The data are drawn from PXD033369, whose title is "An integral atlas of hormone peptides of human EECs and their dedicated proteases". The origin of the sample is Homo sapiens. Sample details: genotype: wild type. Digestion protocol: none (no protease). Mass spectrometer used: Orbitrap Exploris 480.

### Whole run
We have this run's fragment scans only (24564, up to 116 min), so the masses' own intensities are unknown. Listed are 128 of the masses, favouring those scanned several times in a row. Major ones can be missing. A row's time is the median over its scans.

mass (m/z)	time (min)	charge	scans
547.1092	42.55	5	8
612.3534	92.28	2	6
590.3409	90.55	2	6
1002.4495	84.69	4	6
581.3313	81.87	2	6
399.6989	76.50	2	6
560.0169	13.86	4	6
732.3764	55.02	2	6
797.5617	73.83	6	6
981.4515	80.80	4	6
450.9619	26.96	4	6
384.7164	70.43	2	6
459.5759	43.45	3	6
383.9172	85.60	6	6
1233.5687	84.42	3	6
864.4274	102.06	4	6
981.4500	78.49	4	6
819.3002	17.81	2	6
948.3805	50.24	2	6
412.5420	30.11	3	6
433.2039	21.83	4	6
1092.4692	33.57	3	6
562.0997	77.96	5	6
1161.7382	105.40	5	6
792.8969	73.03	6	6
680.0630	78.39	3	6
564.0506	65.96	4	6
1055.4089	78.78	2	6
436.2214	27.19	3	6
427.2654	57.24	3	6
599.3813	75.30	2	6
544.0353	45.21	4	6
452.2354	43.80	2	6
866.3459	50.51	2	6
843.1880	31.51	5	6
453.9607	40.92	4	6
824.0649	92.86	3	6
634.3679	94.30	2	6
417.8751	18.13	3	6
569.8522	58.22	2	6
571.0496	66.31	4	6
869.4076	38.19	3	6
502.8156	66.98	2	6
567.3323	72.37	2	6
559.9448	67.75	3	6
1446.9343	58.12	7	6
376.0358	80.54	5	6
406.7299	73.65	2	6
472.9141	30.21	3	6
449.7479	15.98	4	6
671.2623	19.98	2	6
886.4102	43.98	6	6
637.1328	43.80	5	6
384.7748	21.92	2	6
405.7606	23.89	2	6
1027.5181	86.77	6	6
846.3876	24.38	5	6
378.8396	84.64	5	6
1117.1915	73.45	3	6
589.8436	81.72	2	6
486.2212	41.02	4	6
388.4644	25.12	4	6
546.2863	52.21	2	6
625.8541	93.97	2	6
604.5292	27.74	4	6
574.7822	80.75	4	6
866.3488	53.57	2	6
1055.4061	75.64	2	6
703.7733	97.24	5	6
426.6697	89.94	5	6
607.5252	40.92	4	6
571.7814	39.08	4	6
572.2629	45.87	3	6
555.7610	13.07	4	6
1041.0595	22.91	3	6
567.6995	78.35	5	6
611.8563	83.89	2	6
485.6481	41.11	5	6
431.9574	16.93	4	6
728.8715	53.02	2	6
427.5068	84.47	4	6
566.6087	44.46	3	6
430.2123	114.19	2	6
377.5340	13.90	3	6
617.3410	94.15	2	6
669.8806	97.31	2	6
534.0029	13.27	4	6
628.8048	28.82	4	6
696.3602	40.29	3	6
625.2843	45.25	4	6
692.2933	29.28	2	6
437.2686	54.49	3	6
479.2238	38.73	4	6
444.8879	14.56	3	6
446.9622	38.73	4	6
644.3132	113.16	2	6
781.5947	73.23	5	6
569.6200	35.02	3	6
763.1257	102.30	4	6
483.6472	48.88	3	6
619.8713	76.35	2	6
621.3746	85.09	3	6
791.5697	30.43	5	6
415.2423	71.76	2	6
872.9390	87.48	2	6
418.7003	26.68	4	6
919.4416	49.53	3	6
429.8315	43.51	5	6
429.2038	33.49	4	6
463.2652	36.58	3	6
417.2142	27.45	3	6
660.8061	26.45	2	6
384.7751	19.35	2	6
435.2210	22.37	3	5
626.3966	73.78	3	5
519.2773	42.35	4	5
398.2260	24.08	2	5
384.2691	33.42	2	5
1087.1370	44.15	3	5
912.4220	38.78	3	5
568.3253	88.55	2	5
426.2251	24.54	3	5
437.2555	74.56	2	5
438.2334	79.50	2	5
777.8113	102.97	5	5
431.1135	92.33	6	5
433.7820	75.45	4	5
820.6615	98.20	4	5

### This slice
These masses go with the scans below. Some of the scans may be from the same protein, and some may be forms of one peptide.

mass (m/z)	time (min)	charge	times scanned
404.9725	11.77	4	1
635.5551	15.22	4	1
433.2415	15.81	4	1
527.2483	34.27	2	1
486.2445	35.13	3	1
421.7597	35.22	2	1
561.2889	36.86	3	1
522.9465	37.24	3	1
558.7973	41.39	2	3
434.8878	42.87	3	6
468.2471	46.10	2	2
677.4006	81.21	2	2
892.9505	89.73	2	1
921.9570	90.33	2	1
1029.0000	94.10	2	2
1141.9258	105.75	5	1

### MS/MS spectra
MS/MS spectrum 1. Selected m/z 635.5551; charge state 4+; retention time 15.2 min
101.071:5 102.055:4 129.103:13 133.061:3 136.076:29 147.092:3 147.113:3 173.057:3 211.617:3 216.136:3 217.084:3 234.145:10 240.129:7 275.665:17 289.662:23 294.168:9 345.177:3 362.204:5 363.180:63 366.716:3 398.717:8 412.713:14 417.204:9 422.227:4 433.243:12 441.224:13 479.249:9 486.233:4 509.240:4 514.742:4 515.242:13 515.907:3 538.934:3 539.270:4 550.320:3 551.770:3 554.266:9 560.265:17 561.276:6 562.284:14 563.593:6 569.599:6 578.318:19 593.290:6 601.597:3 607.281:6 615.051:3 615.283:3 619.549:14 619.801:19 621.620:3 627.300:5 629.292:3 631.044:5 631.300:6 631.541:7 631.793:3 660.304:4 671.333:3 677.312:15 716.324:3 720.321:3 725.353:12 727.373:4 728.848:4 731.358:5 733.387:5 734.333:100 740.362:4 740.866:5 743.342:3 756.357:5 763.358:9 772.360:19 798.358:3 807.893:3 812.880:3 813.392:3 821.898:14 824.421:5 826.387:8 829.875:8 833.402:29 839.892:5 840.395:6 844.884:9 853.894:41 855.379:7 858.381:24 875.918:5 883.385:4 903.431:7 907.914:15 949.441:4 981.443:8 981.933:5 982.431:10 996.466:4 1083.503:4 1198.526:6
Proposed sequence: KAWLMNSIQSHC[Carbamidomethyl]SDRFTPVDF [0.90]
Peak identities:
- 725.353: y6
- 441.224: y7++
- 996.466: y8
- 1083.503: y9
- 734.333: y12++
- 798.358: y13++
- 728.848: b12++
- 486.233: b12+++
- 772.360: b13++
- 515.242: b13+++
- 829.875: b14++
- 907.914: b15++
- 981.443: b16++
- 560.265: y5-H2O
- 727.373: b6-NH3
- 813.392: b7-H2O
- 720.321: b12-NH3++
- 763.358: b13-H2O++
- 631.044: precursor-H2O++++
- 631.300: precursor-NH3++++
- 101.071: Imm-Q

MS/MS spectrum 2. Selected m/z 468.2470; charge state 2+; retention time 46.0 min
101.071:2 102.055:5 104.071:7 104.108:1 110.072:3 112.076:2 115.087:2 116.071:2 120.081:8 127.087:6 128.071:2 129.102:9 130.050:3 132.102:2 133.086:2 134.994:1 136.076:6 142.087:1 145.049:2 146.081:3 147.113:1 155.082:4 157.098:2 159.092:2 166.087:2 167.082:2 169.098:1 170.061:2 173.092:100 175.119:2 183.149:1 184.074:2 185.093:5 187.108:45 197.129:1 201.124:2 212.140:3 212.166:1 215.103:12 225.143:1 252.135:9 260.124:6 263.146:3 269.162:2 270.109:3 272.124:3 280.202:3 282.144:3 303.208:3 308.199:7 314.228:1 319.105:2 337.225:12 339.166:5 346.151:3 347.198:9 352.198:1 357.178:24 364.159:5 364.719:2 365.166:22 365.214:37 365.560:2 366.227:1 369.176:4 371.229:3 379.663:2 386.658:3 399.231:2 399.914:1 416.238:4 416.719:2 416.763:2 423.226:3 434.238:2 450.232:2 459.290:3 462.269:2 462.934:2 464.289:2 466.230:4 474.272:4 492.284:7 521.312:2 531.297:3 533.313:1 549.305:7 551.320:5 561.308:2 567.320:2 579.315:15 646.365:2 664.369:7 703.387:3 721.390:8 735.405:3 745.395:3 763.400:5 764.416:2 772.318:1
Proposed sequence: DVGPPIPSPG [0.99]
Peak identities:
- 173.092: y2
- 260.124: y3
- 357.178: y4
- 567.320: y6
- 664.369: y7
- 721.390: y8
- 215.103: b2
- 272.124: b3
- 369.176: b4
- 466.230: b5
- 579.315: b6
- 763.400: b8
- 155.082: y2-H2O
- 339.166: y4-H2O
- 549.305: y6-H2O
- 561.308: b6-H2O
- 745.395: b8-H2O
- 187.108: a2
- 551.320: a6
- 735.405: a8
- 129.102: int. VG-CO
- 157.098: int. VG
- 167.082: int. PS-H2O
- 185.093: int. PS
- 252.135: int. GPP
- 282.144: int. PSP
- 308.199: int. PPI
- 492.284: int. PPIPS

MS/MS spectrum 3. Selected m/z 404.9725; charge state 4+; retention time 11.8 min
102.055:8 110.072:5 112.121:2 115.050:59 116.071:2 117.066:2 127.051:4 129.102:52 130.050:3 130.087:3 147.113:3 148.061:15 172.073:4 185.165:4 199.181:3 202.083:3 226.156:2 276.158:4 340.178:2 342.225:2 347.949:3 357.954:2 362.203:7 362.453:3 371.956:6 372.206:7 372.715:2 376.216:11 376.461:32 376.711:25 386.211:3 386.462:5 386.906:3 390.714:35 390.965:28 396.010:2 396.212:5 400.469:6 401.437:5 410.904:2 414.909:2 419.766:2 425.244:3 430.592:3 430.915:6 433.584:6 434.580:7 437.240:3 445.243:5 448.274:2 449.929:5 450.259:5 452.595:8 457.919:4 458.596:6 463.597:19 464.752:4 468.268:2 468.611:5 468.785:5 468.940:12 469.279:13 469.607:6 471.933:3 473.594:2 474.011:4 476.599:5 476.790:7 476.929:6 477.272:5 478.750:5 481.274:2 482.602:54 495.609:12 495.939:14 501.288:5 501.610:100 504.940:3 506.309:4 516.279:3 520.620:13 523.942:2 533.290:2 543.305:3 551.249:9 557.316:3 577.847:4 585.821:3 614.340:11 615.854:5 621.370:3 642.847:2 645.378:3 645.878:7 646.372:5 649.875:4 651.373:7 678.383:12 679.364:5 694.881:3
Proposed sequence: GGGGSAGRKPLKSGMKE [0.99]
Peak identities:
- 148.061: y1
- 276.158: y2
- 551.249: y5
- 340.178: y6++
- 445.243: y8++
- 615.854: y11++
- 410.904: y11+++
- 651.373: y12++
- 434.580: y12+++
- 694.881: y13++
- 463.597: y13+++
- 482.602: y14+++
- 362.203: y14++++
- 501.610: y15+++
- 376.461: y15++++
- 520.620: y16+++
- 390.714: y16++++
- 115.050: b2
- 172.073: b3
- 130.050: y1-H2O
- 642.847: y12-NH3++
- 400.469: precursor-H2O++++
- 202.083: int. GGS
- 342.225: int. GRK
- 102.055: Imm-E
- 362.453: y14++++ isotope
- 376.711: y15++++ isotope
- 390.965: y16++++ isotope

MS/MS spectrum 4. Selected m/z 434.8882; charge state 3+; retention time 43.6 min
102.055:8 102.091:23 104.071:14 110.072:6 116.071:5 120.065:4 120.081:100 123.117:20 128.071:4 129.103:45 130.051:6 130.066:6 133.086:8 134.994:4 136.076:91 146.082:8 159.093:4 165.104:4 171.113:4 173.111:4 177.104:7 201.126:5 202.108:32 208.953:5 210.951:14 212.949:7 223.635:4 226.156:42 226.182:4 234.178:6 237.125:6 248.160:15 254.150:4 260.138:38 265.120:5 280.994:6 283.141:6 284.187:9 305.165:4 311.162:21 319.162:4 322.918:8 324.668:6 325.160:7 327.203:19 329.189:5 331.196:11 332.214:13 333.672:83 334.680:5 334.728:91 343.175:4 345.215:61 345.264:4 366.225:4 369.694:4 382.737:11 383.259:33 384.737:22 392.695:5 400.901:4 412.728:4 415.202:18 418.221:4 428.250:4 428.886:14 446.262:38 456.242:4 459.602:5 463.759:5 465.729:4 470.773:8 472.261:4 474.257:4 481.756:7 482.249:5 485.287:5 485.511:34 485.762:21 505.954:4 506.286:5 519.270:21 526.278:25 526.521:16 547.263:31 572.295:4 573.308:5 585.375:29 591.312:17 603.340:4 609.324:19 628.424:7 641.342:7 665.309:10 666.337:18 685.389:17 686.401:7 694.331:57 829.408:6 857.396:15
Proposed sequence: GERGFFYTPKT [0.99]
Peak identities:
- 120.065: y1
- 248.160: y2
- 345.215: y3
- 173.111: y3++
- 446.262: y4
- 223.635: y4++
- 609.324: y5
- 305.165: y5++
- 343.175: b3
- 547.263: b5
- 694.331: b6
- 857.396: b7
- 102.055: y1-H2O
- 116.071: y2-NH3++
- 327.203: y3-H2O
- 428.250: y4-H2O
- 591.312: y5-H2O
- 369.694: y6-H2O++
- 325.160: b3-H2O
- 519.270: a5
- 666.337: a6
- 428.886: precursor-H2O+++
- 120.081: Imm-F
- 136.076: Imm-Y

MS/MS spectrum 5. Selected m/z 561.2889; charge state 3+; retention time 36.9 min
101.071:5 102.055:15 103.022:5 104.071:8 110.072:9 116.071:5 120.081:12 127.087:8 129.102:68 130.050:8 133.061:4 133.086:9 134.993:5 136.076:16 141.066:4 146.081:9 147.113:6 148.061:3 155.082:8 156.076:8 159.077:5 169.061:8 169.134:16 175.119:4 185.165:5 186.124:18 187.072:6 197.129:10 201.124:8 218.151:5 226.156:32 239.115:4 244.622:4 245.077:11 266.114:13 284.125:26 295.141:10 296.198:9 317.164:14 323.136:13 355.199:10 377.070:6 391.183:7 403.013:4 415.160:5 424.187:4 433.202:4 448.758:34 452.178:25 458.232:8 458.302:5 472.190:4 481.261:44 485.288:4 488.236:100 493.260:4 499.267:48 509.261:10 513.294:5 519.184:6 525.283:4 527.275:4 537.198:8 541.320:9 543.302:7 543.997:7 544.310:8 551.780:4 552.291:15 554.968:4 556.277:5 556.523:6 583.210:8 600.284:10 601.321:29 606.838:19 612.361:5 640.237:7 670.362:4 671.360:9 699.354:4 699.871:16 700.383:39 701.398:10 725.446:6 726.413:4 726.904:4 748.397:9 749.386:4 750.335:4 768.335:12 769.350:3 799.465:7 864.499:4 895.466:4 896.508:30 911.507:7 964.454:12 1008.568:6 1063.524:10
Proposed sequence: EGPGEMGKPVVIPKED [0.99]
Peak identities:
- 391.183: y3
- 488.236: y4
- 244.622: y4++
- 601.321: y5
- 700.383: y6
- 799.465: y7
- 896.508: y8
- 448.758: y8++
- 541.320: y10++
- 606.838: y11++
- 671.360: y12++
- 699.871: y13++
- 748.397: y14++
- 499.267: y14+++
- 187.072: b2
- 284.125: b3
- 245.077: y2-H2O
- 169.061: b2-H2O
- 266.114: b3-H2O
- 323.136: b4-H2O
- 452.178: b5-H2O
- 640.237: b7-H2O
- 768.335: b8-H2O
- 433.202: b9-H2O++
- 964.454: b10-H2O
- 1063.524: b11-H2O
- 102.055: a1
- 159.077: a2
- 127.087: int. GP-CO
- 155.082: int. GP
- 169.134: int. PV-CO
- 186.124: int. GK
- 197.129: int. PV
- 226.156: int. KP
- 296.198: int. PVV
- 317.164: int. MGK
- 355.199: int. PKE
- 472.190: int. PGEMG
- 600.284: int. PGEMGK

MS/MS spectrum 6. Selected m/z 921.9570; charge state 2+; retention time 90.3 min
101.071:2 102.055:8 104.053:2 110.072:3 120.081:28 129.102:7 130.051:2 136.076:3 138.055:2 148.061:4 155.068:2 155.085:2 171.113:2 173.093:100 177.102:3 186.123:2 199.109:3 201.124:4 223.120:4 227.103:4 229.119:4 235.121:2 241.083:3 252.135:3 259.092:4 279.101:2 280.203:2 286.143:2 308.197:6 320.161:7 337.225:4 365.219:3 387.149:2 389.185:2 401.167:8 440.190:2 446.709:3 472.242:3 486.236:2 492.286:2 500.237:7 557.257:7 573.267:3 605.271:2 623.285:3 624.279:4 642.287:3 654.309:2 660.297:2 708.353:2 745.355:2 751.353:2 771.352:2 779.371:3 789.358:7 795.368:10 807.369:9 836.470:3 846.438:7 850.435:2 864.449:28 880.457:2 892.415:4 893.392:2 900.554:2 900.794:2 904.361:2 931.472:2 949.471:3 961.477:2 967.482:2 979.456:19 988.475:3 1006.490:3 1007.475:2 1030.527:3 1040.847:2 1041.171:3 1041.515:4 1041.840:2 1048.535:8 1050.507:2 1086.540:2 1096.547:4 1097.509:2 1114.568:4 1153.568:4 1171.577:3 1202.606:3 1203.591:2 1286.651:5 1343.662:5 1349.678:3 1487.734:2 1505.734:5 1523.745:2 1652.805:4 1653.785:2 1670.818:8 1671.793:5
Proposed sequence: DLGDVGPPIPSPGFSSFPG [0.99]
Peak identities:
- 173.093: y2
- 320.161: y3
- 795.368: y8
- 979.456: y10
- 1286.651: y13
- 1343.662: y14
- 229.119: b2
- 286.143: b3
- 401.167: b4
- 500.237: b5
- 557.257: b6
- 654.309: b7
- 864.449: b9
- 1048.535: b11
- 1202.606: b13
- 1349.678: b14
- 1523.745: b16
- 1670.818: b17
- 389.185: y4-H2O
- 623.285: y6-H2O
- 1171.577: y12-H2O
- 846.438: b9-H2O
- 1030.527: b11-H2O
- 1505.734: b16-H2O
- 1652.805: b17-H2O
- 201.124: a2
- 472.242: a5
- 171.113: int. LG
- 252.135: int. GPP
- 308.197: int. PPI
- 365.219: int. GPPI
- 486.236: int. PSPGF
- 492.286: int. PPIPS
- 573.267: int. PSPGFS
- 120.081: Imm-F

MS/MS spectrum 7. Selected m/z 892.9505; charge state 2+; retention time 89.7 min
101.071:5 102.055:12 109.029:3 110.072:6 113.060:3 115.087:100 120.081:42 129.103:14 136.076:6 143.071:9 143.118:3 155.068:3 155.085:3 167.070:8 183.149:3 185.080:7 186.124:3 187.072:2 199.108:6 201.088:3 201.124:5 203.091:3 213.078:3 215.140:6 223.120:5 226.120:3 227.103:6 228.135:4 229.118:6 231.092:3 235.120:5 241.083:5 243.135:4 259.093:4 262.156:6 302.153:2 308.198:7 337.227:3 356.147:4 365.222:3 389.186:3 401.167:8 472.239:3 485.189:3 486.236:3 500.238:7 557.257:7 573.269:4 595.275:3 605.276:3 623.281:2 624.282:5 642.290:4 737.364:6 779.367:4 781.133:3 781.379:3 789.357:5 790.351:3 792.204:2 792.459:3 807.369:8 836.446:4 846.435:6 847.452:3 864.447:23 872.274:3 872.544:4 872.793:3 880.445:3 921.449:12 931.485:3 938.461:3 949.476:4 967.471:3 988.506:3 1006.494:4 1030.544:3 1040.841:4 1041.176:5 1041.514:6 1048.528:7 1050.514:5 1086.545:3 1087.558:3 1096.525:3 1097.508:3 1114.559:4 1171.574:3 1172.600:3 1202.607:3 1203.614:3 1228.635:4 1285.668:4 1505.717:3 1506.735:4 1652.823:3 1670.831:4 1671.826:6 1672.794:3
Compared with scan 6, this peptide measures about 58.01 Da lighter. Shared peaks include scan 6's b2, b4, b5, b6, b9, b11 and b13. Moved by the same mass: that scan's y3 to 262.156 (y2 here), y8 to 737.364 (y7 here), y10 to 921.449 (y9 here), y13 to 1228.635 (y12 here), y14 to 1285.668 (y13 here).
Proposed sequence: DLGDVGPPIPSPGFSSFP-[Amidated] [0.99]
Peak identities:
- 115.087: y1
- 262.156: y2
- 737.364: y7
- 921.449: y9
- 1228.635: y12
- 1285.668: y13
- 229.118: b2
- 401.167: b4
- 500.238: b5
- 557.257: b6
- 864.447: b9
- 1048.528: b11
- 1202.607: b13
- 846.435: b9-H2O
- 1505.717: b16-H2O
- 201.124: a2
- 472.239: a5
- 302.153: int. PGF
- 308.198: int. PPI
- 365.222: int. GPPI
- 486.236: int. PSPGF
- 573.269: int. PSPGFS
- 623.281: int. PGFSSF
- 120.081: Imm-F
- 1203.614: b13 isotope

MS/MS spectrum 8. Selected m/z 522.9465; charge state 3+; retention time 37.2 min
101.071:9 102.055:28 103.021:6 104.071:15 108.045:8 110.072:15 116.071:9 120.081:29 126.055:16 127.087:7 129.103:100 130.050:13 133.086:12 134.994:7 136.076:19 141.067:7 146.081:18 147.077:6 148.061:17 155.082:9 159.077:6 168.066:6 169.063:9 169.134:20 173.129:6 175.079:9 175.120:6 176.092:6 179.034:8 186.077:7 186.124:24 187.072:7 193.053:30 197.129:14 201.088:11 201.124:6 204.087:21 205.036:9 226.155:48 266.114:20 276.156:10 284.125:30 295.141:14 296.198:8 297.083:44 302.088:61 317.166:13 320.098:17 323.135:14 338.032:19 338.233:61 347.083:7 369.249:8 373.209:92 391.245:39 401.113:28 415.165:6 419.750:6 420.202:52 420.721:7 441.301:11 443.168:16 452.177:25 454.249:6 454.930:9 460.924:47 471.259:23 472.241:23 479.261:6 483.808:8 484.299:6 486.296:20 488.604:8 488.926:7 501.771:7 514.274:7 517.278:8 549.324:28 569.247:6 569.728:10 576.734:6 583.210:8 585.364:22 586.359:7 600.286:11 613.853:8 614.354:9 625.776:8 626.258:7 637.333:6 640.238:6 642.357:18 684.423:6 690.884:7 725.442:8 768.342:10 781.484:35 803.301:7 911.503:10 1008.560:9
Against scan 5, the neutral mass is about 115.03 Da lighter. Shared peaks include that scan's b2 and b3. Shifted by that mass: scan 5's y3 to 276.156 (y2 here), y4 to 373.209 (y3 here), y5 to 486.296 (y4 here), y6 to 585.364 (y5 here), y8 to 781.484 (y7 here).
Proposed sequence: EGPGEMGKPVVIPKE [0.99]
Peak identities:
- 148.061: y1
- 276.156: y2
- 373.209: y3
- 486.296: y4
- 585.364: y5
- 781.484: y7
- 391.245: y7++
- 483.808: y9++
- 549.324: y10++
- 642.357: y12++
- 690.884: y13++
- 460.924: y13+++
- 187.072: b2
- 284.125: b3
- 130.050: y1-H2O
- 169.063: b2-H2O
- 266.114: b3-H2O
- 323.135: b4-H2O
- 452.177: b5-H2O
- 640.238: b7-H2O
- 768.342: b8-H2O
- 637.333: b13-H2O++
- 102.055: a1
- 159.077: a2
- 296.198: int. PVV
- 317.166: int. MGK
- 415.165: int. PGEM
- 600.286: int. PGEMGK

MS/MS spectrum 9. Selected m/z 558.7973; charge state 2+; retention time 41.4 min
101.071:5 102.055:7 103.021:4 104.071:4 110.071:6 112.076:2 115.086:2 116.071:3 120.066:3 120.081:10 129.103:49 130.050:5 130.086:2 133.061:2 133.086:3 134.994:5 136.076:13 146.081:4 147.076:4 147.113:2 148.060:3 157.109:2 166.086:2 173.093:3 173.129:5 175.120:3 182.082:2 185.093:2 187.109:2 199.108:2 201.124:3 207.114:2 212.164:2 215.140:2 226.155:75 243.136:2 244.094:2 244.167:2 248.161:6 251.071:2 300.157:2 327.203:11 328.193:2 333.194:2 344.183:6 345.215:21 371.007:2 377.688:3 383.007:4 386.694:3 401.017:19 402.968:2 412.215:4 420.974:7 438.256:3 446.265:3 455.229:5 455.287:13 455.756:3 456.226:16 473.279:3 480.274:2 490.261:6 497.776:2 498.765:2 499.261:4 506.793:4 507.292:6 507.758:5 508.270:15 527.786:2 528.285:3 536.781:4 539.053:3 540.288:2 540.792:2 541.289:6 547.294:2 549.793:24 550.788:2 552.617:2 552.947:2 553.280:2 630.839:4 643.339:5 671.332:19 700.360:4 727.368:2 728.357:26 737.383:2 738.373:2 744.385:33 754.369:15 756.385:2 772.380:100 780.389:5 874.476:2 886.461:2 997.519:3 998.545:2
Compared with scan 4, the neutral mass is about 186.06 Da lighter. Shared peaks include scan 4's y1, y2, y3 and y4. Shifted by that mass: that scan's b6 to 508.270 (b4 here), b7 to 671.332 (b5 here).
Proposed sequence: RGFFYTPKT [0.99]
Peak identities:
- 120.066: y1
- 248.161: y2
- 345.215: y3
- 446.265: y4
- 756.385: y6
- 508.270: b4
- 671.332: b5
- 772.380: b6
- 386.694: b6++
- 997.519: b8
- 499.261: b8++
- 102.055: y1-H2O
- 327.203: y3-H2O
- 328.193: y3-NH3
- 738.373: y6-H2O
- 490.261: b4-H2O
- 754.369: b6-H2O
- 377.688: b6-H2O++
- 480.274: a4
- 643.339: a5
- 744.385: a6
- 549.793: precursor-H2O++
- 120.081: Imm-F
- 136.076: Imm-Y

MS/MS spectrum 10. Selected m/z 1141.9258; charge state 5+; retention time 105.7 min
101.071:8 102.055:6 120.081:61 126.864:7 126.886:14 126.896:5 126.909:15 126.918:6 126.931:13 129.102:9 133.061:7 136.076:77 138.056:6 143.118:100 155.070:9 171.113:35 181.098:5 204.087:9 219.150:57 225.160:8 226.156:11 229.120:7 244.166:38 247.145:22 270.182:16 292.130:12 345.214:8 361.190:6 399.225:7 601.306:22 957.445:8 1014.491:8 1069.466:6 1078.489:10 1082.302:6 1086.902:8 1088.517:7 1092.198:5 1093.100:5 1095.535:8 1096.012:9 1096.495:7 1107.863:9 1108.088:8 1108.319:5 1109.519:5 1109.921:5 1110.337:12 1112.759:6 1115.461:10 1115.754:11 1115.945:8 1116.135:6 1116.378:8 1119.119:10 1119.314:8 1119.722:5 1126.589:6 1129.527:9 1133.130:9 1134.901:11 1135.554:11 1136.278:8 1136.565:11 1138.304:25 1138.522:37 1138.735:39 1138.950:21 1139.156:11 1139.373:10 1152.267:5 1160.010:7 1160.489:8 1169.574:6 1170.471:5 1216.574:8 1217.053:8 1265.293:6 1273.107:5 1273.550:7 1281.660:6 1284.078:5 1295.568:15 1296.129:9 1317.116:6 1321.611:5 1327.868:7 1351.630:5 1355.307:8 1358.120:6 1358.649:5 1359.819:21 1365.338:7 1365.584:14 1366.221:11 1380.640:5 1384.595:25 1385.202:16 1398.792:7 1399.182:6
Proposed sequence: no reliable match

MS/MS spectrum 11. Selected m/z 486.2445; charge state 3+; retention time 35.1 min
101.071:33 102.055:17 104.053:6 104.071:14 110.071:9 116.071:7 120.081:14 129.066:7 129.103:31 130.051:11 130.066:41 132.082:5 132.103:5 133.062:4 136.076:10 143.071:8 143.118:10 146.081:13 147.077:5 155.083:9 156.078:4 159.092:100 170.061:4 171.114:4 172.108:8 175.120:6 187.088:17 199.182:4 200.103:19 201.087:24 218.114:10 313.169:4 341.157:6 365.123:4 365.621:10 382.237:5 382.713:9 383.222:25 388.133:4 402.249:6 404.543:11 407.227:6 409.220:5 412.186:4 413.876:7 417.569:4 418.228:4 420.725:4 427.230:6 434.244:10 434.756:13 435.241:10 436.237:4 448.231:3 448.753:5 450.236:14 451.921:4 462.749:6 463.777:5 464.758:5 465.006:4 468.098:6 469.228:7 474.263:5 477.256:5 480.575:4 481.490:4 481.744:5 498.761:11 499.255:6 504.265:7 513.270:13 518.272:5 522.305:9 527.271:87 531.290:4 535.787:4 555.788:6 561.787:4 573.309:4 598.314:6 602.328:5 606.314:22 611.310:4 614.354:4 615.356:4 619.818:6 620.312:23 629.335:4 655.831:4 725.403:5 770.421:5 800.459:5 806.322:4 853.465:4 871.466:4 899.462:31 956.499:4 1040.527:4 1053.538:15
Proposed sequence: AENKDKPNRGEAQ [0.85]
Peak identities:
- 147.077: y1
- 218.114: y2
- 899.462: y8
- 450.236: y8++
- 201.087: b2
- 1053.538: b9
- 527.271: b9++
- 555.788: b10++
- 620.312: b11++
- 655.831: b12++
- 129.066: y1-H2O
- 130.051: y1-NH3
- 200.103: y2-H2O
- 619.818: y11-H2O++
- 518.272: b9-H2O++
- 611.310: b11-H2O++
- 480.575: precursor-NH3+++
- 101.071: Imm-Q
- 102.055: Imm-E

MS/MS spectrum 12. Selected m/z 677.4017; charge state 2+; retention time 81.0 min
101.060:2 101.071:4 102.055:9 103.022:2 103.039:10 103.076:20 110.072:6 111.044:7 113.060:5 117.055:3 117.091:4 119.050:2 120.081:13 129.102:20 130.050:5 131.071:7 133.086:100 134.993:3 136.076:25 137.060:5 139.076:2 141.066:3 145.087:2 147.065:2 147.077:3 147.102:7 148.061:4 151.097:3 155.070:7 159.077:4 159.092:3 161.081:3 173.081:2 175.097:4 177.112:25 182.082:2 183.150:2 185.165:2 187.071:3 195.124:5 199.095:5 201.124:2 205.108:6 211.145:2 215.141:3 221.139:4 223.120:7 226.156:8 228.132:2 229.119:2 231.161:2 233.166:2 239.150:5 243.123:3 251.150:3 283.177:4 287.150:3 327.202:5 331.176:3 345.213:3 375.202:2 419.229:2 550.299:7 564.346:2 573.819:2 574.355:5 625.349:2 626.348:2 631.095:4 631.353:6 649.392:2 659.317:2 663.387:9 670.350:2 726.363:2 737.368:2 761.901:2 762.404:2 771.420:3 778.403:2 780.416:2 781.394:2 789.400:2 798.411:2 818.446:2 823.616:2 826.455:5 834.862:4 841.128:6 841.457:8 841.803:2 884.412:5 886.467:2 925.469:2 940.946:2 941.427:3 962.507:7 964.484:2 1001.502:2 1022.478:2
Proposed sequence: unknown

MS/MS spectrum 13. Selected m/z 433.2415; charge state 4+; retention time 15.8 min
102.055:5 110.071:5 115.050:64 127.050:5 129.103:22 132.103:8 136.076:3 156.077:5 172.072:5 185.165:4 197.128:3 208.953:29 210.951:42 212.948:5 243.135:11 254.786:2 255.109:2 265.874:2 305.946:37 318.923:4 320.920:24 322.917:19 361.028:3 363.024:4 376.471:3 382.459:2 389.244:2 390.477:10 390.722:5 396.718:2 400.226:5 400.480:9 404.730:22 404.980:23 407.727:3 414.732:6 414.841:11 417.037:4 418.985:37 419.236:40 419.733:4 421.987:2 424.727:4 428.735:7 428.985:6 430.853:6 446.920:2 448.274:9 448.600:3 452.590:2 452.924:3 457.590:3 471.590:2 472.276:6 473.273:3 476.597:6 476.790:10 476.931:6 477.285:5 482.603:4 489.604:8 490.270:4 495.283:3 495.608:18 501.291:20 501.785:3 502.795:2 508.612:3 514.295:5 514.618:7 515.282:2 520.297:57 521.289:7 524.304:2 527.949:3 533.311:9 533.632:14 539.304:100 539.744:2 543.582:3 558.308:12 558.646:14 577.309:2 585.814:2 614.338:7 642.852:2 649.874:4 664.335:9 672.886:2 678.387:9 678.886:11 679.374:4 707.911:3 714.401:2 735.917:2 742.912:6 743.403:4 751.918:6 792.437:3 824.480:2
Compared with scan 3, the neutral mass is about 113.08 Da heavier. Recurring here: scan 3's b2 and b3. Shifted by that mass, divided by the ion's charge: scan 3's y2 to 389.244 (y3 here), y5 to 664.335 (y6 here), y6++ to 396.718 (y7++ here), y8++ to 501.785 (y9++ here), y11+++ to 448.600 (y12+++ here).
Proposed sequence: GGGGSAGRKPLKSGMKEL [0.99]
Peak identities:
- 132.103: y1
- 389.244: y3
- 577.309: y5
- 664.335: y6
- 792.437: y7
- 396.718: y7++
- 501.785: y9++
- 448.600: y12+++
- 707.911: y13++
- 472.276: y13+++
- 501.291: y14+++
- 520.297: y15+++
- 390.477: y15++++
- 539.304: y16+++
- 404.730: y16++++
- 558.308: y17+++
- 418.985: y17++++
- 115.050: b2
- 172.072: b3
- 243.135: y2-H2O
- 742.912: y14-NH3++
- 428.735: precursor-H2O++++
- 428.985: precursor-NH3++++
- 614.338: int. PLKSGM
- 102.055: Imm-E
- 404.980: y16++++ isotope
- 419.236: y17++++ isotope
- 558.646: y17+++ isotope

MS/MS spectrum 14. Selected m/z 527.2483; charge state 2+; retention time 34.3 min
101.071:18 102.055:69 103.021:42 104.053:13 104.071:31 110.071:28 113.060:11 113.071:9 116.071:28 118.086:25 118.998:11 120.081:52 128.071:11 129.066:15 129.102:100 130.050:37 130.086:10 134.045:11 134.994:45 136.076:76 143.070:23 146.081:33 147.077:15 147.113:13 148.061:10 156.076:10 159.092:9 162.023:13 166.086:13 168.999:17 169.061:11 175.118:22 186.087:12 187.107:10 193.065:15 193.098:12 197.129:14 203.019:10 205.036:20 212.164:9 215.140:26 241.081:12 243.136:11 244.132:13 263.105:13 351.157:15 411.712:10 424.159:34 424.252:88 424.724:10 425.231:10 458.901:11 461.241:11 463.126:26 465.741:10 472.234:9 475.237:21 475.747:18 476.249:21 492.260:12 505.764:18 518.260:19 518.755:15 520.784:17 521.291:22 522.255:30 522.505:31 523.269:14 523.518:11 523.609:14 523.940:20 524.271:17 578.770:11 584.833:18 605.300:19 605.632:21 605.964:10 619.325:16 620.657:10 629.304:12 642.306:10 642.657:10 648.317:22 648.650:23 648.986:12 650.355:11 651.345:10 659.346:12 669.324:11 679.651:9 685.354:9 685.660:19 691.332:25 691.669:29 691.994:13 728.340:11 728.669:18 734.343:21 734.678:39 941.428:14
Proposed sequence: unidentified

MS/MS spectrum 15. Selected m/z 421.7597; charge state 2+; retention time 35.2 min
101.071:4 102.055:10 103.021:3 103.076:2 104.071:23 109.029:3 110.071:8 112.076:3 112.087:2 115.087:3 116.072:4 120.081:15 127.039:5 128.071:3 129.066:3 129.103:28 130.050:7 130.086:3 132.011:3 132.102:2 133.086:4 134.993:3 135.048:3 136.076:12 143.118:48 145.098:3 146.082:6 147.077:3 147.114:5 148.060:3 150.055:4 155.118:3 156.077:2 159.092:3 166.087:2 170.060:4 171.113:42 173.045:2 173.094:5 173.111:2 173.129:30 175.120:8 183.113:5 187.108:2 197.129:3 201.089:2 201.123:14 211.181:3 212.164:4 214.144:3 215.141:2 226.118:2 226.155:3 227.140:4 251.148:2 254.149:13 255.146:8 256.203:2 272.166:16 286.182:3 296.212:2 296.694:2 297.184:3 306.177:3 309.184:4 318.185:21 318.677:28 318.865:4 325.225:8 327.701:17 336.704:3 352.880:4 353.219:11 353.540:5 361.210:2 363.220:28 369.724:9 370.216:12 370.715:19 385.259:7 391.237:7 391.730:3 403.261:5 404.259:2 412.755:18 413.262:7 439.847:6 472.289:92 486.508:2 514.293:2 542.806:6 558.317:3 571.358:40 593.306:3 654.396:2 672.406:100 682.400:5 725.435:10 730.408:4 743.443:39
Proposed sequence: VATVSLPR [0.98]
Peak identities:
- 175.120: y1
- 385.259: y3
- 472.289: y4
- 571.358: y5
- 286.182: y5++
- 672.406: y6
- 336.704: y6++
- 743.443: y7
- 171.113: b2
- 255.146: y2-NH3
- 654.396: y6-H2O
- 327.701: y6-H2O++
- 725.435: y7-H2O
- 363.220: y7-H2O++
- 254.149: b3-H2O
- 353.219: b4-H2O
- 143.118: a2
- 412.755: precursor-H2O++
- 145.098: int. AT-CO
- 173.094: int. AT
- 173.129: int. TV-CO
- 183.113: int. TV-H2O
- 187.108: int. VS
- 201.123: int. TV
- 112.087: Imm-R-NH3

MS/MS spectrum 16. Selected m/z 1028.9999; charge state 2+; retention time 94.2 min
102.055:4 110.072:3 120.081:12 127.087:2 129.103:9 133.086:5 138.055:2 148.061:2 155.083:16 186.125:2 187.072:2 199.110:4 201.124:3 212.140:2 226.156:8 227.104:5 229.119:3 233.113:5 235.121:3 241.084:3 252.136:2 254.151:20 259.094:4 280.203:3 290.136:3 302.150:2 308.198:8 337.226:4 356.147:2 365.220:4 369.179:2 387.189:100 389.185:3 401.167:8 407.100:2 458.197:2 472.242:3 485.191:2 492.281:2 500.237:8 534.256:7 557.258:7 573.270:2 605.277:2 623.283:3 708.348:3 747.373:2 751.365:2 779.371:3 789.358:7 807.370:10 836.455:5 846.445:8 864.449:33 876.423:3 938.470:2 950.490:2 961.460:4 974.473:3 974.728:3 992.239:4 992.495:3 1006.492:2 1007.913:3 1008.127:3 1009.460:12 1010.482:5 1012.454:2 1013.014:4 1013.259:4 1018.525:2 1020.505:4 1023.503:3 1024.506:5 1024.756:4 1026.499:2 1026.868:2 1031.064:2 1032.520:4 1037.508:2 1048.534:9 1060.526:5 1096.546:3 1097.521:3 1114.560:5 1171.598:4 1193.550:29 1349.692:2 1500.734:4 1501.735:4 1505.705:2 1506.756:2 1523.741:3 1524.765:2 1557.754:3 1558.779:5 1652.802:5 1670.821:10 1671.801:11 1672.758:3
Compared with scan 6, this peptide measures about 214.09 Da heavier. The peaks in common include scan 6's b2, b4, b5, b6, b9, b11, b16 and b17. Shifted by that mass: that scan's y3 to 534.256 (y5 here), y8 to 1009.460 (y10 here), y10 to 1193.550 (y12 here), y13 to 1500.734 (y15 here), y14 to 1557.754 (y16 here).
Proposed sequence: DLGDVGPPIPSPGFSSFPGVD [0.99]
Peak identities:
- 233.113: y2
- 290.136: y3
- 387.189: y4
- 534.256: y5
- 1009.460: y10
- 1193.550: y12
- 1500.734: y15
- 1557.754: y16
- 229.119: b2
- 401.167: b4
- 500.237: b5
- 557.258: b6
- 751.365: b8
- 864.449: b9
- 1048.534: b11
- 1523.741: b16
- 1670.821: b17
- 369.179: y4-H2O
- 846.445: b9-H2O
- 1652.802: b17-H2O
- 201.124: a2
- 472.242: a5
- 836.455: a9
- 127.087: int. GP-CO
- 155.083: int. GP
- 252.136: int. GPP
- 254.151: int. VGP
- 302.150: int. PGF
- 308.198: int. PPI
- 365.220: int. GPPI
- 389.185: int. SPGF
- 492.281: int. PPIPS
- 573.270: int. PSPGFS
- 623.283: int. PGFSSF
- 120.081: Imm-F
- 1501.735: y15 isotope

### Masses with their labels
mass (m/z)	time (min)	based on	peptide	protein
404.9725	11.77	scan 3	GGGGSAGRKPLKSGMKE	IGFBP2
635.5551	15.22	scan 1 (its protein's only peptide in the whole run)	KAWLMNSIQSHC[Carbamidomethyl]SDRFTPVDF	NXF2 (rests on one peptide)
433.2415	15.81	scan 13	GGGGSAGRKPLKSGMKEL	IGFBP2
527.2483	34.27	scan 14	unassigned	-
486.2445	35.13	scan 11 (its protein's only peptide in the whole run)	AENKDKPNRGEAQ	SPRTN (rests on one peptide)
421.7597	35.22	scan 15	VATVSLPR	Trypsin (P00761) of Sus scrofa, a contaminant
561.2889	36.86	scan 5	EGPGEMGKPVVIPKED	GALNT1
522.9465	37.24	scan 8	EGPGEMGKPVVIPKE	GALNT1
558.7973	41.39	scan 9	RGFFYTPKT	INS (or a close relative)
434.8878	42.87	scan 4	GERGFFYTPKT	INS (or a close relative)
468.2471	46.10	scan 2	DVGPPIPSPG	OLFM4
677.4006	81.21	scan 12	unassigned	-
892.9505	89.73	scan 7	DLGDVGPPIPSPGFSSFP-[Amidated]	OLFM4
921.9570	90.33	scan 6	DLGDVGPPIPSPGFSSFPG	OLFM4
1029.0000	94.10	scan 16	DLGDVGPPIPSPGFSSFPGVD	OLFM4
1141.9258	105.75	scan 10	unassigned	-

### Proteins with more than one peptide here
- Scans 2, 6, 7 and 16: 4 peptides of Olfactomedin-4 (OLFM4, Q6UX06). These scans cover residues 21-41 of its 510 residues.
- Scans 3 and 13: 2 peptides of Insulin-like growth factor-binding protein 2 (IGFBP2, P18065). These scans cover residues 171-188 of its 325 residues.
- Scans 4 and 9: 2 peptides of Insulin (INS, P01308). These scans cover residues 44-54 of its 110 residues. Each could also come from a close relative.
- Scans 5 and 8: 2 peptides of Polypeptide N-acetylgalactosaminyltransferase 1 (GALNT1, Q10472). These scans cover residues 56-71 of its 559 residues.